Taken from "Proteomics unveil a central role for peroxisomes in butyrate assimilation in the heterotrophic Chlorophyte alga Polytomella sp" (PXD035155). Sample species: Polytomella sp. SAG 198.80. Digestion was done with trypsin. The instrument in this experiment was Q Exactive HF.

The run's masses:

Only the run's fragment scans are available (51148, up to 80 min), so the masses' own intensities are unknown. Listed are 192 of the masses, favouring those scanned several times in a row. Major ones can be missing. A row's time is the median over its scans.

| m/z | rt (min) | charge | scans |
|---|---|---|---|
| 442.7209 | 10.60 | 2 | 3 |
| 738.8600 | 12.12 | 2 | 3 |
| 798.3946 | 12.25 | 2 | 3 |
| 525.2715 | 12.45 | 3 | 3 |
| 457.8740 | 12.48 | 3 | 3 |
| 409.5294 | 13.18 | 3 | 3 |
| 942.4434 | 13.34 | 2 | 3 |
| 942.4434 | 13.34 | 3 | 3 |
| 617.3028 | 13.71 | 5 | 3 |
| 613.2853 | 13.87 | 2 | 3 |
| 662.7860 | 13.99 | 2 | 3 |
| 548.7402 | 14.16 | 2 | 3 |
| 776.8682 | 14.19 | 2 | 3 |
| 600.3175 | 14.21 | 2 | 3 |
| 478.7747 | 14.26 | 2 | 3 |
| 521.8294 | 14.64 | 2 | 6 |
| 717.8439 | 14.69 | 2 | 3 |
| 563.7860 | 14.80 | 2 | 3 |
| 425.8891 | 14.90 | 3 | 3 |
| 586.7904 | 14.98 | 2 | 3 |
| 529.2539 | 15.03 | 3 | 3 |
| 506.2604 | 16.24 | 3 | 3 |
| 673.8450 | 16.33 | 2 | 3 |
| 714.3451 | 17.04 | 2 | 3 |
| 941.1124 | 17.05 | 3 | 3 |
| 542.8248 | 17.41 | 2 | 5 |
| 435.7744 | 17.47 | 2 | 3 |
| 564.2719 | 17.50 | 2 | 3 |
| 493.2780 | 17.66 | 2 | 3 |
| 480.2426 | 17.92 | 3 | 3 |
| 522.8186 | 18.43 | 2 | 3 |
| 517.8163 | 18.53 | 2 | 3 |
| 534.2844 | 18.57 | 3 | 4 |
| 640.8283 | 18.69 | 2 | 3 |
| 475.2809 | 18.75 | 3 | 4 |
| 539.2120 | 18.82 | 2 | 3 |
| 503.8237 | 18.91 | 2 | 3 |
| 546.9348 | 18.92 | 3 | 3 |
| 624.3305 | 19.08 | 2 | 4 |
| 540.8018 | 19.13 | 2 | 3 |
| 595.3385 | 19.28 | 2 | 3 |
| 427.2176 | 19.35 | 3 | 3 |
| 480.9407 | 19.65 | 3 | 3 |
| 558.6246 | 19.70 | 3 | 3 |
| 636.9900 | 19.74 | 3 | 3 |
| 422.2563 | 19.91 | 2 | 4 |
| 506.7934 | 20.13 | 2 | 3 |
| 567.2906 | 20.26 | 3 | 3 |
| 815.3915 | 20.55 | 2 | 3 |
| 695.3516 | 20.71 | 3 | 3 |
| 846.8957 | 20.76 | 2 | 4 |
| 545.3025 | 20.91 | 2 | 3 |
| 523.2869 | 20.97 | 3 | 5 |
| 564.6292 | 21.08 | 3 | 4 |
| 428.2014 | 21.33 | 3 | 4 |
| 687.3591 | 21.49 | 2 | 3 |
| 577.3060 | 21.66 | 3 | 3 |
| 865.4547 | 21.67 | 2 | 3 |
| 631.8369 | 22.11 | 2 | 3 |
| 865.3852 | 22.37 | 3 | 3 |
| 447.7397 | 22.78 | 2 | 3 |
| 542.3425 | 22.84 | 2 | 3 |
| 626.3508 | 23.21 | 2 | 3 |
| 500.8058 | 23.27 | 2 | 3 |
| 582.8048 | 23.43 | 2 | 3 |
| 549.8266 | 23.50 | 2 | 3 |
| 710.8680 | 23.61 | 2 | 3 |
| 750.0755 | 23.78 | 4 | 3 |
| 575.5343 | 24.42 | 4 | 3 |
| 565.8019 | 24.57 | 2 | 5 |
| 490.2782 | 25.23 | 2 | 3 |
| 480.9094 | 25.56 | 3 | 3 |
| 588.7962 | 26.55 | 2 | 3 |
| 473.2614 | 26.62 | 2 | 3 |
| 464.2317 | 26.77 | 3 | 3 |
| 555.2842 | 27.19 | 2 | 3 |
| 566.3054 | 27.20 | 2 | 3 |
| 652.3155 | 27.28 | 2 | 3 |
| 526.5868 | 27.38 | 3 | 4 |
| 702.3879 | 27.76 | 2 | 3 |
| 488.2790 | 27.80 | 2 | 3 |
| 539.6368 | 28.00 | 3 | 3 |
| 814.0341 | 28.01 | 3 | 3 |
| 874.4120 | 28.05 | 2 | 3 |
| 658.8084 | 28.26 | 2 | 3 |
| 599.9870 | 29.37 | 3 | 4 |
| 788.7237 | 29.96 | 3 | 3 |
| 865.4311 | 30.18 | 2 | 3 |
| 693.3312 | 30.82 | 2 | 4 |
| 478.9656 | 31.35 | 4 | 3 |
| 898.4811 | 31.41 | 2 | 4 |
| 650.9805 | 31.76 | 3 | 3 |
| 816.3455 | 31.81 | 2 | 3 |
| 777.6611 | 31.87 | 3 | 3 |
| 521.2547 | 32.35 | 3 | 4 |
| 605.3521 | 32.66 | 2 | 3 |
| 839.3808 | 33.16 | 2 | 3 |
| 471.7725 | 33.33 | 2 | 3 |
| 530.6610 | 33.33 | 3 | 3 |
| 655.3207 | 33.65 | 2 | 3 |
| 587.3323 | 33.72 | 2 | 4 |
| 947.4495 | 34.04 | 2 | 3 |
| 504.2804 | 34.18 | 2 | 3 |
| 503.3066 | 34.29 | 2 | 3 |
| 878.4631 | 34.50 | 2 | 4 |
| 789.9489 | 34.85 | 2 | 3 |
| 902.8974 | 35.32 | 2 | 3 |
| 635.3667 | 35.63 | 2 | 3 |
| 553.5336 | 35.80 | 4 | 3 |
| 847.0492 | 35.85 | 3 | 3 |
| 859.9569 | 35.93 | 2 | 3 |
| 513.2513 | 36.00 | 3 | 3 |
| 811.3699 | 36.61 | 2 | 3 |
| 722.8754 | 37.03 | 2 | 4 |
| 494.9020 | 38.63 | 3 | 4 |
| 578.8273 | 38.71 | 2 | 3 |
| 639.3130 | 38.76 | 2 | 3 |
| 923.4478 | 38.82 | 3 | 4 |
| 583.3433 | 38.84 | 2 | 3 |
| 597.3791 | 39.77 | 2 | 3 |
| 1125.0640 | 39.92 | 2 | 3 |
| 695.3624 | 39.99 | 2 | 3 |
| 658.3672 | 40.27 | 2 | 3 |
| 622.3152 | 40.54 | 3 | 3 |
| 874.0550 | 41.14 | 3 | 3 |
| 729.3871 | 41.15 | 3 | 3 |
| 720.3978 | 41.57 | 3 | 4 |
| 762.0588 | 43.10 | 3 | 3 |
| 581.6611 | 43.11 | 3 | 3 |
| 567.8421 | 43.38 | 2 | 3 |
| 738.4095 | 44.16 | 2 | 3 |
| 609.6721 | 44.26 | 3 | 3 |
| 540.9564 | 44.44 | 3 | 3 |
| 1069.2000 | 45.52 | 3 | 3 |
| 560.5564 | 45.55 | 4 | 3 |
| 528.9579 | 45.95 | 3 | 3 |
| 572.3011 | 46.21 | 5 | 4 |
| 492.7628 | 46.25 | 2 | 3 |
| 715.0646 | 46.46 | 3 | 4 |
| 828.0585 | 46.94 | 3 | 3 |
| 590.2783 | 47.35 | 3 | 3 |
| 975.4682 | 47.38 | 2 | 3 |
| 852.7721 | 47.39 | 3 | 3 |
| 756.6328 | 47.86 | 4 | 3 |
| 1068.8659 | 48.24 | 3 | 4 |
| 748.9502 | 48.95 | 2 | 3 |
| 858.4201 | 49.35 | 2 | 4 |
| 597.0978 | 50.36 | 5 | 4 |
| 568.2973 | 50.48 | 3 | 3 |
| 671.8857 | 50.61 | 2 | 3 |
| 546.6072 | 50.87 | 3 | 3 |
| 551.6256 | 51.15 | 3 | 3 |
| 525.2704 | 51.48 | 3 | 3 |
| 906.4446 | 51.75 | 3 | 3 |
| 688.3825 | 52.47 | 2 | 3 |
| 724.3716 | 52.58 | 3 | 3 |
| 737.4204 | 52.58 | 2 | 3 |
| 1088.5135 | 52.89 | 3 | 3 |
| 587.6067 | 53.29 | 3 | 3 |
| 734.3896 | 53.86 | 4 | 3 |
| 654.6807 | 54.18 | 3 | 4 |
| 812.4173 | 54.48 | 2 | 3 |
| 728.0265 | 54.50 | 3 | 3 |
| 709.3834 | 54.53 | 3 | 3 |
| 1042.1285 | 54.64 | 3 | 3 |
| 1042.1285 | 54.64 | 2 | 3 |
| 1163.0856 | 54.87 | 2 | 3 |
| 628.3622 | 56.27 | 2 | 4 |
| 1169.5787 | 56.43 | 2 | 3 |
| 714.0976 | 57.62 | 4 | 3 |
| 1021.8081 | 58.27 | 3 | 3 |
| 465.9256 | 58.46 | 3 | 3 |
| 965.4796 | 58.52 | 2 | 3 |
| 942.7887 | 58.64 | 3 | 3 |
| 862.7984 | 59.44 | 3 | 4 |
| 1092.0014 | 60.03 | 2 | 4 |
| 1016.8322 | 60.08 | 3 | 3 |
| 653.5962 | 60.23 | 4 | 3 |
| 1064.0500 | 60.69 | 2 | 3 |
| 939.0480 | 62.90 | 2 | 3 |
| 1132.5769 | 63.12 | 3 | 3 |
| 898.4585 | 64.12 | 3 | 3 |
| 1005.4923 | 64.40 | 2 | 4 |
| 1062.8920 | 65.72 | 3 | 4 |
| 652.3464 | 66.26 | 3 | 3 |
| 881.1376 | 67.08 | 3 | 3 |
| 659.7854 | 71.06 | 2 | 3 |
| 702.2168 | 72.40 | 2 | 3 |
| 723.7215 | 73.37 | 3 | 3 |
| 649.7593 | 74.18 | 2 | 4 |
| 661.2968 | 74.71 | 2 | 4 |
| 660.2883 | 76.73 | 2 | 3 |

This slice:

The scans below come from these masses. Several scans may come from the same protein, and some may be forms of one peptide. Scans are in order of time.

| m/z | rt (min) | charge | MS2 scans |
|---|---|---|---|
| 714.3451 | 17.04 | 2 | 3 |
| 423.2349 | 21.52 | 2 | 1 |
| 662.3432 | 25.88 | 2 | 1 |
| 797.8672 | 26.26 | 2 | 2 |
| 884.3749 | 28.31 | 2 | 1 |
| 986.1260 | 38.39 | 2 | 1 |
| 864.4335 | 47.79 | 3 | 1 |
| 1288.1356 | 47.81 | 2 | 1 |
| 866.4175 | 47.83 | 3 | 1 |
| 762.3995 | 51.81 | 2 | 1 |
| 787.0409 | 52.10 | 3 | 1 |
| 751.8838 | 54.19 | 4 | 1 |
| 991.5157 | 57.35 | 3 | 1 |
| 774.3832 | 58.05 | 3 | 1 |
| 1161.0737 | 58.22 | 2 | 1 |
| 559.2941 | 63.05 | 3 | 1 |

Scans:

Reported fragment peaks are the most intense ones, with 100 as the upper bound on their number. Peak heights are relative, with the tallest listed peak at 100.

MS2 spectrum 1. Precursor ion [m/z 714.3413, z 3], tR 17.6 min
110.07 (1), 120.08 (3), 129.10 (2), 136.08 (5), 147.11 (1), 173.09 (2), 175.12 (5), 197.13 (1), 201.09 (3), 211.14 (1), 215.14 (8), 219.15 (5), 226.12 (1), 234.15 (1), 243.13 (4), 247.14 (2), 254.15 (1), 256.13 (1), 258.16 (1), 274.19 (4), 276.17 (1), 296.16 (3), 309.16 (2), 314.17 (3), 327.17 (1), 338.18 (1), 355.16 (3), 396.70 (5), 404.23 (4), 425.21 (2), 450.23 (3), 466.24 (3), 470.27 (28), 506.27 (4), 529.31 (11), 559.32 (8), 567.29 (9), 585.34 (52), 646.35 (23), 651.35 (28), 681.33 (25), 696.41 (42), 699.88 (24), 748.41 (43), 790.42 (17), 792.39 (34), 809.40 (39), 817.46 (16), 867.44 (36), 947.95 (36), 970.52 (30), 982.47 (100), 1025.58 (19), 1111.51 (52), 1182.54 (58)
Proposed peptides:
1. VFDTTLRDGEQSPGATMTSK - 0.90
Fragment ions: {"120.08": "imm(F)", "129.10": "y1-18", "147.11": "y1", "219.15": "a2", "234.15": "y2", "247.14": "b2", "396.70": "y8^2+", "466.24": "y4", "567.29": "y5", "792.39": "y8", "947.95": "y18^2+"}

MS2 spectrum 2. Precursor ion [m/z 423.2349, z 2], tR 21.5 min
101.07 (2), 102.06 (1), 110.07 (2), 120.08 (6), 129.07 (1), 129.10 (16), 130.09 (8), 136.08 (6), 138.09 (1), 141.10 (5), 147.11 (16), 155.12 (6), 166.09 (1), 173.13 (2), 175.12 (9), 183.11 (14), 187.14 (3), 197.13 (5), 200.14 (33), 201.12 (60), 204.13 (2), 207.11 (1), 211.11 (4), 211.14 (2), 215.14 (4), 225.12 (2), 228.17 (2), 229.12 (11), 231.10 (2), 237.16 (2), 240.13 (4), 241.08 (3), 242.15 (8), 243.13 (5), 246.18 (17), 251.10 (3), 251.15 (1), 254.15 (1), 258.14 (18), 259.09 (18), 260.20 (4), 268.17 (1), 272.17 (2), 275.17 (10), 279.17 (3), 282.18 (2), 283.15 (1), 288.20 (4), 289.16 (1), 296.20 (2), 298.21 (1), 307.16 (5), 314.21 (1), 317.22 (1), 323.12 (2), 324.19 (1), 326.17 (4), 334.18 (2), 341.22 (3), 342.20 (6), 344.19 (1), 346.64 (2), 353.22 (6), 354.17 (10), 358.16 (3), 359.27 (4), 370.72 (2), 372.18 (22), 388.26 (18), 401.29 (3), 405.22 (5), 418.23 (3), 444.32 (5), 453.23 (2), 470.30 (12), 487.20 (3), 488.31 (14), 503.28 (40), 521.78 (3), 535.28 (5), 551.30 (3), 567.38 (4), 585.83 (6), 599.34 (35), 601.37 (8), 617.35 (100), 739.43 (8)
Proposed peptides:
1. EEVEVLK - 0.50
2. VEEEVIK - 0.10
The fragments do not clearly separate these candidates.
Fragment ions, assuming the first: {"102.06": "a1", "129.10": "y1-18", "130.09": "y1-17", "147.11": "y1", "231.10": "a2", "241.08": "b2-18", "259.09": "b2", "260.20": "y2", "358.16": "b3", "359.27": "y3", "470.30": "y4-18", "487.20": "b4", "488.31": "y4"}

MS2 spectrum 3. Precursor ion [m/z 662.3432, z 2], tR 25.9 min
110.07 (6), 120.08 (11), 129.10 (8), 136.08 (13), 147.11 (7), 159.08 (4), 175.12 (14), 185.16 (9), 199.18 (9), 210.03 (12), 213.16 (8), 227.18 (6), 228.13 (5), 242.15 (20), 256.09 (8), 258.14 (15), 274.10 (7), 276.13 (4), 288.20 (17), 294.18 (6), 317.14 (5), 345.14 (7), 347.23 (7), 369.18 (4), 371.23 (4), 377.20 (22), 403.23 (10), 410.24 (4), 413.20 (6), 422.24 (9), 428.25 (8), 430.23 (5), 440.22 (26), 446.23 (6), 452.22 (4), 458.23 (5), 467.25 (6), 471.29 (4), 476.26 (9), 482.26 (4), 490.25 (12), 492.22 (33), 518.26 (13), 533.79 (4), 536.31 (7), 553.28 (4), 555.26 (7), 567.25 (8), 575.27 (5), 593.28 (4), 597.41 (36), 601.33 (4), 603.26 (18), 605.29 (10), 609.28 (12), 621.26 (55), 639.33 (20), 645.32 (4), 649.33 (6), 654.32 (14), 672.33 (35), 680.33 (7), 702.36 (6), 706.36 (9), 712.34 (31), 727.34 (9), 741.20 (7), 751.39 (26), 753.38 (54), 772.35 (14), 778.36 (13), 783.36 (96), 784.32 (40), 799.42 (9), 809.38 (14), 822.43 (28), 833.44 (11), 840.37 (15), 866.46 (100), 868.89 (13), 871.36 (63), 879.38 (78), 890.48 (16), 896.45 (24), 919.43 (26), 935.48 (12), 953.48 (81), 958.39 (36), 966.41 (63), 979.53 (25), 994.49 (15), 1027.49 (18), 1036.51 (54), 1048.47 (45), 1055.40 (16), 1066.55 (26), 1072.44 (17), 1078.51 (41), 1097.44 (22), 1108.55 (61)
Proposed peptides:
1. GTDALLNYETVK - 0.99
Fragment ions: {"129.10": "y1-18", "136.08": "imm(Y)", "147.11": "y1", "159.08": "b2", "256.09": "b3-18", "274.10": "b3", "317.14": "a4", "345.14": "b4", "347.23": "y3", "377.20": "y6^2+", "430.23": "a5", "440.22": "b5-18", "458.23": "b5", "476.26": "y4", "639.33": "y5", "753.38": "y6", "866.46": "y7", "979.53": "y8", "1078.51": "b10"}

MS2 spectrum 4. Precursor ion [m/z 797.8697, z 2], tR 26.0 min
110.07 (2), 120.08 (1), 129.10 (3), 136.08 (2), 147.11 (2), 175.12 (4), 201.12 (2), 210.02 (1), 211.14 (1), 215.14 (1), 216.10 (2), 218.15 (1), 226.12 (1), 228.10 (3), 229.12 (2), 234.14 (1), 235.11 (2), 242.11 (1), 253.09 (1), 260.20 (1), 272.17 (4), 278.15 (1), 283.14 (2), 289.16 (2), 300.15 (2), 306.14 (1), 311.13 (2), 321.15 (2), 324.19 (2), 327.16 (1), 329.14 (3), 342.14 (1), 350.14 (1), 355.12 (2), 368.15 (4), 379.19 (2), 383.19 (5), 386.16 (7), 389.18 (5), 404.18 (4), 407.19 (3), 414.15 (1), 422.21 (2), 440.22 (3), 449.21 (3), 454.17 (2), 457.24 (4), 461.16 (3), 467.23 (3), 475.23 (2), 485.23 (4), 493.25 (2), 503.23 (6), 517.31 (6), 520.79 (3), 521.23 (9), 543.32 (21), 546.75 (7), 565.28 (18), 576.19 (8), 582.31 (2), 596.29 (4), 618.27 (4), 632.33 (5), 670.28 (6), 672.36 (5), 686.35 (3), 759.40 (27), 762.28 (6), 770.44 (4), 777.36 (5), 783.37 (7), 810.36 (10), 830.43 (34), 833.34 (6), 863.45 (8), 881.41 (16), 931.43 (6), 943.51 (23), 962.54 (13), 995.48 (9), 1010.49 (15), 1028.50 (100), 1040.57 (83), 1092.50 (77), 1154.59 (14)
Proposed peptides: none found

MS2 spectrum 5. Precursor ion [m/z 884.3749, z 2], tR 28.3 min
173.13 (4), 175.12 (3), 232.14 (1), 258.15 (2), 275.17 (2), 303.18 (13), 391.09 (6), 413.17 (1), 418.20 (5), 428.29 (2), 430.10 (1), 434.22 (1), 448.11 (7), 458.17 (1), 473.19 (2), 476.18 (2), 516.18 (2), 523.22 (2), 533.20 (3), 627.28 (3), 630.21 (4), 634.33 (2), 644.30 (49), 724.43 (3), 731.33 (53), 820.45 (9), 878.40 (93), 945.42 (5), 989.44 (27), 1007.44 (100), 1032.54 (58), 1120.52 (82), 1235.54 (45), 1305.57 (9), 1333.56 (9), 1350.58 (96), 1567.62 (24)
Proposed peptides:
1. SLGC[Carbamidomethyl]N[Deamidated]DIEFSPEDAGR - 0.99
Fragment ions: {"173.13": "a2", "175.12": "y1", "232.14": "y2", "258.15": "b3", "303.18": "y3", "391.09": "int(C[Carbamidomethyl]N[Deamidated]D)", "413.17": "int(PEDA)", "418.20": "y4", "448.11": "int(GC[Carbamidomethyl]N[Deamidated]D)", "473.19": "int(N[Deamidated]DIE)", "516.18": "b5-17", "533.20": "b5", "627.28": "y6-17", "630.21": "b6-18", "644.30": "y6", "731.33": "y7", "878.40": "y8", "989.44": "y9-18", "1007.44": "y9", "1120.52": "y10", "1235.54": "y11", "1333.56": "y12-17", "1567.62": "y14"}

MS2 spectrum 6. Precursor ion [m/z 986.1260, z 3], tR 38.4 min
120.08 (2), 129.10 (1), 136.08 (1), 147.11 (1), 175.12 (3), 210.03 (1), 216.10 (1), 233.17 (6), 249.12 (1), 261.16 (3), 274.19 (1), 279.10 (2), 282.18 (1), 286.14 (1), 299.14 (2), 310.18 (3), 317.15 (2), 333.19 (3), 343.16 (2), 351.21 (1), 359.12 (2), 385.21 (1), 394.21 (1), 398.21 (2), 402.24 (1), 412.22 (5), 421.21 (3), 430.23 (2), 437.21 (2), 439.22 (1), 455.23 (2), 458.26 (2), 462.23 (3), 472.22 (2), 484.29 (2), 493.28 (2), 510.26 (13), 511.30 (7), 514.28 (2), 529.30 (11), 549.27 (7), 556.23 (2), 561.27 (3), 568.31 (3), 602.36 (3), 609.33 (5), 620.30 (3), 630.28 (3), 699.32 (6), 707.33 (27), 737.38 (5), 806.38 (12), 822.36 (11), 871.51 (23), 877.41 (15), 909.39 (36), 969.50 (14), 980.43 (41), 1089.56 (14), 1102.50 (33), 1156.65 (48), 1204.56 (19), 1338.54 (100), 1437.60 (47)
Proposed peptides:
1. IFTNEDYESHQFSAAIDSYQVAEYK at M+1 - 0.85
Fragment ions: {"120.08": "imm(F)", "129.10": "y1-18", "136.08": "imm(Y)", "147.11": "y1", "233.17": "a2", "261.16": "b2", "310.18": "y2", "421.21": "y3-18", "439.22": "y3", "510.26": "y4", "609.33": "y5", "737.38": "y6", "1102.50": "y9"}

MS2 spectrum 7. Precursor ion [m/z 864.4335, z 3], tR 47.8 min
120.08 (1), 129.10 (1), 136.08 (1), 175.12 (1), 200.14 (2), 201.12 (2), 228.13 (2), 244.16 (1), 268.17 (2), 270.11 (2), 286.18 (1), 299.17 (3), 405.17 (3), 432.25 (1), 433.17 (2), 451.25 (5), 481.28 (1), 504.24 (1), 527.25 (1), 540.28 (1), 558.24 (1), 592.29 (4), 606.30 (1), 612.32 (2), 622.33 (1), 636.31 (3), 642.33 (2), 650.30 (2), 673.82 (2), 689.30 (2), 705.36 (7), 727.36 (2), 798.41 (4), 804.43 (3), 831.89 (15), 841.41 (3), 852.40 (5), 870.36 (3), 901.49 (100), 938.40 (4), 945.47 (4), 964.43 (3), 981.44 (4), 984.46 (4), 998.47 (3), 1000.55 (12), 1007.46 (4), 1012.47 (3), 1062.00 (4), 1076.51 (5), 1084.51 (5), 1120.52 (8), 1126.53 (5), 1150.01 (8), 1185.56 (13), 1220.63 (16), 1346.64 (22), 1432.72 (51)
Proposed peptides:
1. NIAM[Oxidation]TVGNDVQPDGYVPVIC[Carbamidomethyl]GLSR - 0.90
Fragment ions: {"136.08": "imm(Y)", "175.12": "y1", "200.14": "a2", "201.12": "int(TV)", "228.13": "b2", "270.11": "int(PDG)", "299.17": "b3", "432.25": "y4", "433.17": "int(PDGY)", "451.25": "y8^2+", "592.29": "y5", "705.36": "y6", "804.43": "y7", "901.49": "y8", "1000.55": "y9", "1220.63": "y11", "1432.72": "y13"}

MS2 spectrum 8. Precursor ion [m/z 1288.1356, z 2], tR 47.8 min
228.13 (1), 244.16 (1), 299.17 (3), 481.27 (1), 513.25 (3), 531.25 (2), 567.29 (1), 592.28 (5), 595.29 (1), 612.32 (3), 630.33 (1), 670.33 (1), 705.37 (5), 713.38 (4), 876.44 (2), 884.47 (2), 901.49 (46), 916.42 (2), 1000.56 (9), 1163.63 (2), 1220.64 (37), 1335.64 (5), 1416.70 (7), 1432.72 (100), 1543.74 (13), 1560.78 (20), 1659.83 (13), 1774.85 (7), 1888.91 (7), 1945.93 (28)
Relative to scan 7, this peptide measures about 16.02 Da lighter. The peaks in common include that scan's b2, b3, y5, y6, y8, y9, y11 and y13.
Proposed peptides:
1. NIAMTVGNDVQPDGYVPVIC[Carbamidomethyl]GLSR - 0.99
Fragment ions: {"228.13": "b2", "299.17": "b3", "513.25": "b5-18", "531.25": "b5", "592.28": "y5", "612.32": "b6-18", "630.33": "b6", "705.37": "y6", "884.47": "y8-17", "901.49": "y8", "916.42": "b9", "1000.56": "y9", "1163.63": "y10", "1220.64": "y11", "1432.72": "y13", "1543.74": "y14-17", "1560.78": "y14", "1659.83": "y15", "1774.85": "y16", "1888.91": "y17", "1945.93": "y18"}

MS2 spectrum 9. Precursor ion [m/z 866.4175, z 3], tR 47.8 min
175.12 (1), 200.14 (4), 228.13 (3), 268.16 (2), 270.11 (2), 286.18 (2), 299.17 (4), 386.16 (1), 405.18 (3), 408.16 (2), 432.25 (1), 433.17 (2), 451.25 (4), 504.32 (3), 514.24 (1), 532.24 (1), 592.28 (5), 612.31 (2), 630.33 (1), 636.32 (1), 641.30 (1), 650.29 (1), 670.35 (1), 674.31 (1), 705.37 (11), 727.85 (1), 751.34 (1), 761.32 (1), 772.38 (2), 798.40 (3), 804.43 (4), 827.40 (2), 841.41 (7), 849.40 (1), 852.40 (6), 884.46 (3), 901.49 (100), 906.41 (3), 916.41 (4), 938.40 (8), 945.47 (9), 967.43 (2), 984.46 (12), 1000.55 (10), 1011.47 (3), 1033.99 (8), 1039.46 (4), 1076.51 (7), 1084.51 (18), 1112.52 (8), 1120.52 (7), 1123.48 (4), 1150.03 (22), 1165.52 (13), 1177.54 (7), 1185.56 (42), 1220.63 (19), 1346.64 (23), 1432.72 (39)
Relative to scan 8, this peptide measures about 21.97 Da heavier. The peaks in common include scan 8's b3, b6, b9, y5, y6, y8, y9 and y11.
Proposed peptides:
1. NIAMTVGNDVQPDGYVPVIC[Carbamidomethyl]GLSR plus a sodium ion in place of a proton (+21.982 Da), site not determined - 0.90
Fragment ions: {"175.12": "y1", "200.14": "a2", "228.13": "b2", "299.17": "b3", "386.16": "int(VGND)", "432.25": "y4", "451.25": "y8^2+", "514.24": "b5-17", "592.28": "y5", "612.31": "b6-18", "630.33": "b6", "705.37": "y6", "727.85": "y13^2+", "804.43": "y7", "841.41": "y15^2+", "884.46": "y8-17", "901.49": "y8", "916.41": "b9", "984.46": "y18^2+", "1000.55": "y9", "1033.99": "y19^2+", "1084.51": "y20^2+", "1150.03": "y21^2+", "1185.56": "y22^2+", "1220.63": "y11"}

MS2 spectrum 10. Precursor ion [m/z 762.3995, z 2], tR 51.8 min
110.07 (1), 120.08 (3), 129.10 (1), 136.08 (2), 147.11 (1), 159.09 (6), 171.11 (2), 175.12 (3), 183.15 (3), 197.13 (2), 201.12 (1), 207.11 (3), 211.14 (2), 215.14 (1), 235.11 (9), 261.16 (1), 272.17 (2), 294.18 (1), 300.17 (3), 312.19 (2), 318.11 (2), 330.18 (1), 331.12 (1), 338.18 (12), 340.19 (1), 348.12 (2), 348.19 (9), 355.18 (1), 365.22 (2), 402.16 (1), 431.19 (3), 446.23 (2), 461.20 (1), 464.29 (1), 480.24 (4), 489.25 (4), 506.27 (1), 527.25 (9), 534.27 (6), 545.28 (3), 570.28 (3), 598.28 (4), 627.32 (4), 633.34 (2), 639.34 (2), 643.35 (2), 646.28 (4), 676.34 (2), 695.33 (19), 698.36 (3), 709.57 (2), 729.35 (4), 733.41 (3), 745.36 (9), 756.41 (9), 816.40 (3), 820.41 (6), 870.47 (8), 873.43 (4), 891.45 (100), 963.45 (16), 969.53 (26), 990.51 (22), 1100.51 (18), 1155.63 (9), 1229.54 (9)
Proposed peptides:
1. SFLWVPVSQDAFK - 0.99
Fragment ions: {"120.08": "imm(F)", "129.10": "y1-18", "147.11": "y1", "159.09": "imm(W)", "197.13": "int(VP)", "207.11": "a2", "235.11": "b2", "261.16": "int(FL)", "272.17": "int(LW-28)", "294.18": "y2", "300.17": "int(LW)", "330.18": "b3-18", "331.12": "int(SQD)", "348.19": "b3", "365.22": "y3", "402.16": "int(SQDA)", "446.23": "y8^2+", "480.24": "y4", "527.25": "int(PVSQD)", "534.27": "b4", "598.28": "int(PVSQDA)", "633.34": "b5", "695.33": "y6", "873.43": "y8-18", "891.45": "y8", "990.51": "y9"}

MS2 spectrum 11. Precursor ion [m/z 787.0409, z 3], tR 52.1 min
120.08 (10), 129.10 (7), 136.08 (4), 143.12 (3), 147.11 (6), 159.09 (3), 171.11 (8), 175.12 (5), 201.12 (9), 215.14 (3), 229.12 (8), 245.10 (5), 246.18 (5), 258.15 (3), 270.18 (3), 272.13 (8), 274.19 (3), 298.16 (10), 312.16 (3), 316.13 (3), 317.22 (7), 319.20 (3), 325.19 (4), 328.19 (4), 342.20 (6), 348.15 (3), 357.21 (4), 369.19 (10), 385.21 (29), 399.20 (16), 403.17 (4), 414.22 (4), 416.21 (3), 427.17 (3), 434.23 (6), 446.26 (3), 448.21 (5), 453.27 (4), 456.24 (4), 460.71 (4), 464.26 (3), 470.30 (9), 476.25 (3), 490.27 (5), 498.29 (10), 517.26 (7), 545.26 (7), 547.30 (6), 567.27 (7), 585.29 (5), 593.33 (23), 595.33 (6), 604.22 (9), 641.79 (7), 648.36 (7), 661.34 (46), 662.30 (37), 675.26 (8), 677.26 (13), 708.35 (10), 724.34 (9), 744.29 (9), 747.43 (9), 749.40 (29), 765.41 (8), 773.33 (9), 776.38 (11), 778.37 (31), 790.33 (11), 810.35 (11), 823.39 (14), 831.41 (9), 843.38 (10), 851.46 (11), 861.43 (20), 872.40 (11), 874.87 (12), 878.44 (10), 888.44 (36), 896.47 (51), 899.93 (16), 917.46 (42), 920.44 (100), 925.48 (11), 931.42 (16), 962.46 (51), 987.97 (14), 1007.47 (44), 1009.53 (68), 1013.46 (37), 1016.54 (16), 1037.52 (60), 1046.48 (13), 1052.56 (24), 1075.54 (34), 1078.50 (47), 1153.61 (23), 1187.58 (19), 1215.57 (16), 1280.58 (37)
Proposed peptides:
1. LGVDIIEAGFPM[Oxidation]ASPDDFEAVK with a sodium ion in place of a proton (+21.982 Da); the site is not settled - 0.90
Fragment ions: {"120.08": "imm(F)", "129.10": "y1-18", "143.12": "a2", "147.11": "y1", "171.11": "b2", "246.18": "y2", "270.18": "b3", "272.13": "int(GVD)", "316.13": "int(PM[Oxidation]A)", "317.22": "y3", "328.19": "int(VDI)", "342.20": "int(DII)", "348.15": "int(FEA)", "357.21": "a4", "385.21": "b4", "403.17": "int(PM[Oxidation]AS)", "446.26": "y4", "460.71": "y8^2+", "470.30": "a5", "498.29": "b5", "593.33": "y5", "604.22": "int(PDDFE)", "675.26": "int(PDDFEA)", "708.35": "y6", "823.39": "y7", "874.87": "y16^2+", "920.44": "y8", "931.42": "y17^2+", "987.97": "y18^2+", "1007.47": "y9", "1037.52": "b10", "1078.50": "y10"}

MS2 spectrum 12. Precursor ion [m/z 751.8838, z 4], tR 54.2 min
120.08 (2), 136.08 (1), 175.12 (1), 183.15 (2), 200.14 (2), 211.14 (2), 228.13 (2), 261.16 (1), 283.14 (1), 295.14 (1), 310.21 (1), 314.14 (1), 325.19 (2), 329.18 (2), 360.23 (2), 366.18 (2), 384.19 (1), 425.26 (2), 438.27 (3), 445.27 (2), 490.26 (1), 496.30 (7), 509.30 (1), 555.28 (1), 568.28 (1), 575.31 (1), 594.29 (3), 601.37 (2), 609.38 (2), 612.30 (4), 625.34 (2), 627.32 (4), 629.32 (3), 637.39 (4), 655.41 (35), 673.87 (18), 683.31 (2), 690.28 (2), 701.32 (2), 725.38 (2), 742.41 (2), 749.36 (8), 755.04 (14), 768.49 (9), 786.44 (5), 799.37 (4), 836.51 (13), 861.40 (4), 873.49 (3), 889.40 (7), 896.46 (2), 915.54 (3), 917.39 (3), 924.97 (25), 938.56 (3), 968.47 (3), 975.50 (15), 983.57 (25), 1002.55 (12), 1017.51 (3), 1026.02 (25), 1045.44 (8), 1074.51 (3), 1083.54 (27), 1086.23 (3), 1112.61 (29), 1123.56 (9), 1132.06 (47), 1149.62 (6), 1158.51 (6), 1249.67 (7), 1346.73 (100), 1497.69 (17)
Proposed peptides:
1. AGATTLNIPDTTGW[Dioxidation]NLPHEFGGLIAHLR - 0.85
Fragment ions: {"120.08": "imm(F)", "175.12": "y1", "183.15": "int(IP-28)", "200.14": "int(LN-28)", "211.14": "int(IP)", "228.13": "int(LN)", "283.14": "b4-18", "325.19": "int(NIP)", "329.18": "int(TLN)", "384.19": "b5-18", "425.26": "y3", "438.27": "int(LNIP)", "496.30": "y4", "609.38": "y5", "625.34": "y11^2+", "629.32": "b7", "673.87": "y12^2+", "725.38": "b8-17", "742.41": "b8", "755.04": "y20^3+", "836.51": "y8", "896.46": "y15^2+", "924.97": "y16^2+", "975.50": "y17^2+", "983.57": "y9", "1017.51": "y18-17^2+", "1026.02": "y18^2+", "1083.54": "y19^2+", "1112.61": "y10", "1123.56": "y20-17^2+", "1132.06": "y20^2+", "1249.67": "y11", "1346.73": "y12"}

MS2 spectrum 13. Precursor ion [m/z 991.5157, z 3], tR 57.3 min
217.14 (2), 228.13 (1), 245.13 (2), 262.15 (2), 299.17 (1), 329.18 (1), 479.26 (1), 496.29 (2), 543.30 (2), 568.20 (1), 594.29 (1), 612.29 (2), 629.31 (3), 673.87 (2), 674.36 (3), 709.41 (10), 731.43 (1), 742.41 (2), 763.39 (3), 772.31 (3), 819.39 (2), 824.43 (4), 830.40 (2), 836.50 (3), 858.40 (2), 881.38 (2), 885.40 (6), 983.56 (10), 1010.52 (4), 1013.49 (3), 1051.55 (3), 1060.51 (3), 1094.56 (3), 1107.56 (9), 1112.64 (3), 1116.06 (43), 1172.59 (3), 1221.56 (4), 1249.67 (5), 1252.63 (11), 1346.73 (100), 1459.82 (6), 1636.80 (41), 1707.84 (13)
Compared with scan 12, this peptide measures about 31.98 Da lighter. Shared peaks include that scan's b8, y4, y8, y9, y10, y11, y12 and y12^2+. Moved by the same mass, divided by the ion's charge: that scan's y20^2+ to 1116.06.
Proposed peptides:
1. AGATTLNIPDTTGWNLPHEFGGLIAHLR - 0.90
Fragment ions: {"228.13": "int(LN)", "479.26": "y4-17", "496.29": "y4", "612.29": "b7-17", "629.31": "b7", "673.87": "y12^2+", "742.41": "b8", "836.50": "y8", "983.56": "y9", "1060.51": "b20-17^2+", "1107.56": "y20-17^2+", "1112.64": "y10", "1116.06": "y20^2+", "1172.59": "y21^2+", "1249.67": "y11", "1346.73": "y12", "1459.82": "y13"}

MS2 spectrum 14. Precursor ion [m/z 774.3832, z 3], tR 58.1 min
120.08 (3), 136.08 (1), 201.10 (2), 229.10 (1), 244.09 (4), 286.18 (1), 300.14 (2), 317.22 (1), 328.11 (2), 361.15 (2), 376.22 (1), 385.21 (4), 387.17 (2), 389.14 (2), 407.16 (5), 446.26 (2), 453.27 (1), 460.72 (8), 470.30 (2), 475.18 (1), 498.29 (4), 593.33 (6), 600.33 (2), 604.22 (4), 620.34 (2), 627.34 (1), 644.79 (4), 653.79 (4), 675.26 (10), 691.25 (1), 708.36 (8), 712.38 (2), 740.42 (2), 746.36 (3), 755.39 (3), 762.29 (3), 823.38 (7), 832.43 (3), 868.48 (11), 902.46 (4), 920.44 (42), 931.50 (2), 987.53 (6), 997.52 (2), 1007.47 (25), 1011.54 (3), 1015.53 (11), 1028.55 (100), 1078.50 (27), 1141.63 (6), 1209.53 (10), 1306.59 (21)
Against scan 11, the neutral mass is about 37.97 Da lighter. Shared peaks include that scan's y4, y5, y6, y7, y8, y8^2+, y9 and y10.
Proposed peptides:
1. LGVDIIEAGFPMASPDDFEAVK - 0.99
Fragment ions: {"120.08": "imm(F)", "201.10": "int(PM-28)", "229.10": "int(PM)", "300.14": "int(PMA)", "317.22": "y3", "328.11": "int(PDD)", "385.21": "b4", "387.17": "int(PMAS)", "446.26": "y4", "460.72": "y8^2+", "470.30": "a5", "475.18": "int(PDDF)", "498.29": "b5", "593.33": "y5", "644.79": "y12-18^2+", "653.79": "y12^2+", "675.26": "int(PDDFEA)", "708.36": "y6", "740.42": "b7", "823.38": "y7", "868.48": "b9", "920.44": "y8", "1007.47": "y9", "1015.53": "b10", "1078.50": "y10", "1209.53": "y11", "1306.59": "y12"}

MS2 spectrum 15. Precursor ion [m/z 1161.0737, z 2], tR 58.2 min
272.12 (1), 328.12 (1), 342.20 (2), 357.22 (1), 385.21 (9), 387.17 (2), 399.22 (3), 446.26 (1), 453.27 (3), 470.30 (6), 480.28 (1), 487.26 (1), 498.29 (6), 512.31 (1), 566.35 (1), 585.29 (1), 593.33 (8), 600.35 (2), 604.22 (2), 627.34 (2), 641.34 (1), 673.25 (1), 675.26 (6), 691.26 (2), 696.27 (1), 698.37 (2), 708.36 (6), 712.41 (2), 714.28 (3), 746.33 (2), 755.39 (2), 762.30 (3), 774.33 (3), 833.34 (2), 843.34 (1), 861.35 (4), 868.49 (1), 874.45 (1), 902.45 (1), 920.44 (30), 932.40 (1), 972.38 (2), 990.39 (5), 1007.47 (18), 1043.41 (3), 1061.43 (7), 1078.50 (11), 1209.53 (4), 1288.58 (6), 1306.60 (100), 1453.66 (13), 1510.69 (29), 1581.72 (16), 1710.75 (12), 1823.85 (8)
Same neutral mass as scan 14, at another charge and at about the same time. The peaks in common include scan 14's b5, y4, y5, y6, y8, y9, y10 and y12.
Proposed peptides:
1. LGVDIIEAGFPMASPDDFEAVK - 0.99
Fragment ions: {"272.12": "int(GVD)", "328.12": "int(PDD)", "342.20": "int(DII)", "357.22": "a4", "385.21": "b4", "387.17": "int(PMAS)", "446.26": "y4", "470.30": "a5", "480.28": "b5-18", "498.29": "b5", "593.33": "y5", "604.22": "int(PDDFE)", "675.26": "int(PDDFEA)", "708.36": "y6", "920.44": "y8", "1007.47": "y9", "1078.50": "y10", "1288.58": "y12-18", "1306.60": "y12", "1453.66": "y13", "1510.69": "y14", "1581.72": "y15", "1823.85": "y17"}

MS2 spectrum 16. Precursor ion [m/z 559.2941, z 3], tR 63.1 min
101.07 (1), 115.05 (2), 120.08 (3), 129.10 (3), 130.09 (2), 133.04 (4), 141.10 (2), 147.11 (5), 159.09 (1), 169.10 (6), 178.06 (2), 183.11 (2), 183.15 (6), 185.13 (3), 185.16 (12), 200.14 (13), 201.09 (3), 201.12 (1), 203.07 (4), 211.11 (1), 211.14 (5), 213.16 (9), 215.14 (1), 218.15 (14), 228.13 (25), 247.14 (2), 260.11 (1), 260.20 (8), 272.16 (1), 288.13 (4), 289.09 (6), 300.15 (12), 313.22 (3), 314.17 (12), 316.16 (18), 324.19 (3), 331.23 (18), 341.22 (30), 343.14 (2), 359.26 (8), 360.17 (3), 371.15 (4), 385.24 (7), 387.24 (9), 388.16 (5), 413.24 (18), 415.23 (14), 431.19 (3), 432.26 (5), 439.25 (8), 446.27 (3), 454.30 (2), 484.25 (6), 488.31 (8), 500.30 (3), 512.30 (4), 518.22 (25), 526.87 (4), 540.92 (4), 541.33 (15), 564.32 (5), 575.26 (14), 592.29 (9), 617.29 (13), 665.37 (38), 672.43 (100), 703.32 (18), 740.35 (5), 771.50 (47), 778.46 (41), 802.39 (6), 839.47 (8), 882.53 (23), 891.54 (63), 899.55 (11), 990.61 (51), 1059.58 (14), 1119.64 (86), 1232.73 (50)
Proposed peptides:
1. SDPAFVC[Carbamidomethyl]QVLAEVIK - 0.99
Fragment ions: {"101.07": "imm(Q)", "120.08": "imm(F)", "129.10": "y1-18", "130.09": "y1-17", "133.04": "imm(C(cam))", "147.11": "y1", "203.07": "b2", "260.20": "y2", "300.15": "int(AEV)", "314.17": "int(LAE)", "316.16": "int(PAF)", "341.22": "int(QVL)", "359.26": "y3", "371.15": "b4", "388.16": "int(VC[Carbamidomethyl]Q)", "413.24": "int(VLAE)", "415.23": "int(PAFV)", "488.31": "y4", "518.22": "b5", "541.33": "y5-18", "575.26": "int(PAFVC[Carbamidomethyl])", "617.29": "b6", "672.43": "y6", "703.32": "int(PAFVC[Carbamidomethyl]Q)", "771.50": "y7", "882.53": "y8-17", "899.55": "y8", "1059.58": "y9"}

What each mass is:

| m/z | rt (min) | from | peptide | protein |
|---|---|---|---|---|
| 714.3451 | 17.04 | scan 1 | VFDTTLRDGEQSPGATMTSK | 2-isopropylmalate synthase (A0A7S0VD69) |
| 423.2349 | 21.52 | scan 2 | EEVEVLK (only a guess) | - |
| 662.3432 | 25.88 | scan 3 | GTDALLNYETVK | ABC transmembrane type-1 domain-containing protein (A0A7S0YG94) |
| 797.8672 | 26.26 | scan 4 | not assigned | - |
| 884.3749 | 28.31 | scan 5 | SLGC[Carbamidomethyl]N[Deamidated]DIEFSPEDAGR | 2-isopropylmalate synthase (A0A7S0VD69) |
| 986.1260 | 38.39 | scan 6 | IFTNEDYESHQFSAAIDSYQVAEYK at M+1 | ABC transmembrane type-1 domain-containing protein (A0A7S0YG94) |
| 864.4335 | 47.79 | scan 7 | NIAM[Oxidation]TVGNDVQPDGYVPVIC[Carbamidomethyl]GLSR | 2-isopropylmalate synthase (A0A7S0VD69) |
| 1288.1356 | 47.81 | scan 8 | NIAMTVGNDVQPDGYVPVIC[Carbamidomethyl]GLSR | 2-isopropylmalate synthase (A0A7S0VD69) |
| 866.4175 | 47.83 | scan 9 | NIAMTVGNDVQPDGYVPVIC[Carbamidomethyl]GLSR plus a sodium ion in place of a proton (+21.982 Da), site not determined | 2-isopropylmalate synthase (A0A7S0VD69) |
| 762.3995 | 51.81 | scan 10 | SFLWVPVSQDAFK | ABC transmembrane type-1 domain-containing protein (A0A7S0YG94) |
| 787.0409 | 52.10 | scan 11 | LGVDIIEAGFPM[Oxidation]ASPDDFEAVK + a sodium ion in place of a proton (+21.982 Da) (site open) | 2-isopropylmalate synthase (A0A7S0VD69) |
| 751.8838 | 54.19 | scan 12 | AGATTLNIPDTTGW[Dioxidation]NLPHEFGGLIAHLR | 2-isopropylmalate synthase (A0A7S0VD69) |
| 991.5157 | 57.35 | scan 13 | AGATTLNIPDTTGWNLPHEFGGLIAHLR | 2-isopropylmalate synthase (A0A7S0VD69) |
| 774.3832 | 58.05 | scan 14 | LGVDIIEAGFPMASPDDFEAVK | 2-isopropylmalate synthase (A0A7S0VD69) |
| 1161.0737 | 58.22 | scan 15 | LGVDIIEAGFPMASPDDFEAVK | 2-isopropylmalate synthase (A0A7S0VD69) |
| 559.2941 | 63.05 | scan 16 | SDPAFVC[Carbamidomethyl]QVLAEVIK | 2-isopropylmalate synthase (A0A7S0VD69) |

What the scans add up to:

- Scans 1, 5, 7, 8, 9, 11, 12, 13, 14, 15 and 16: 6 peptides of 2-isopropylmalate synthase (PPAR00522_LOCUS18002, A0A7S0VD69, Polytomella parva). These scans cover residues 60-79, 91-136 and 192-250 of its 606 residues.
- Scans 3, 6 and 10: 3 peptides of ABC transmembrane type-1 domain-containing protein (PPAR00522_LOCUS13457, A0A7S0YG94, Polytomella parva). These scans cover residues 403-415 and 525-561 of its 698 residues.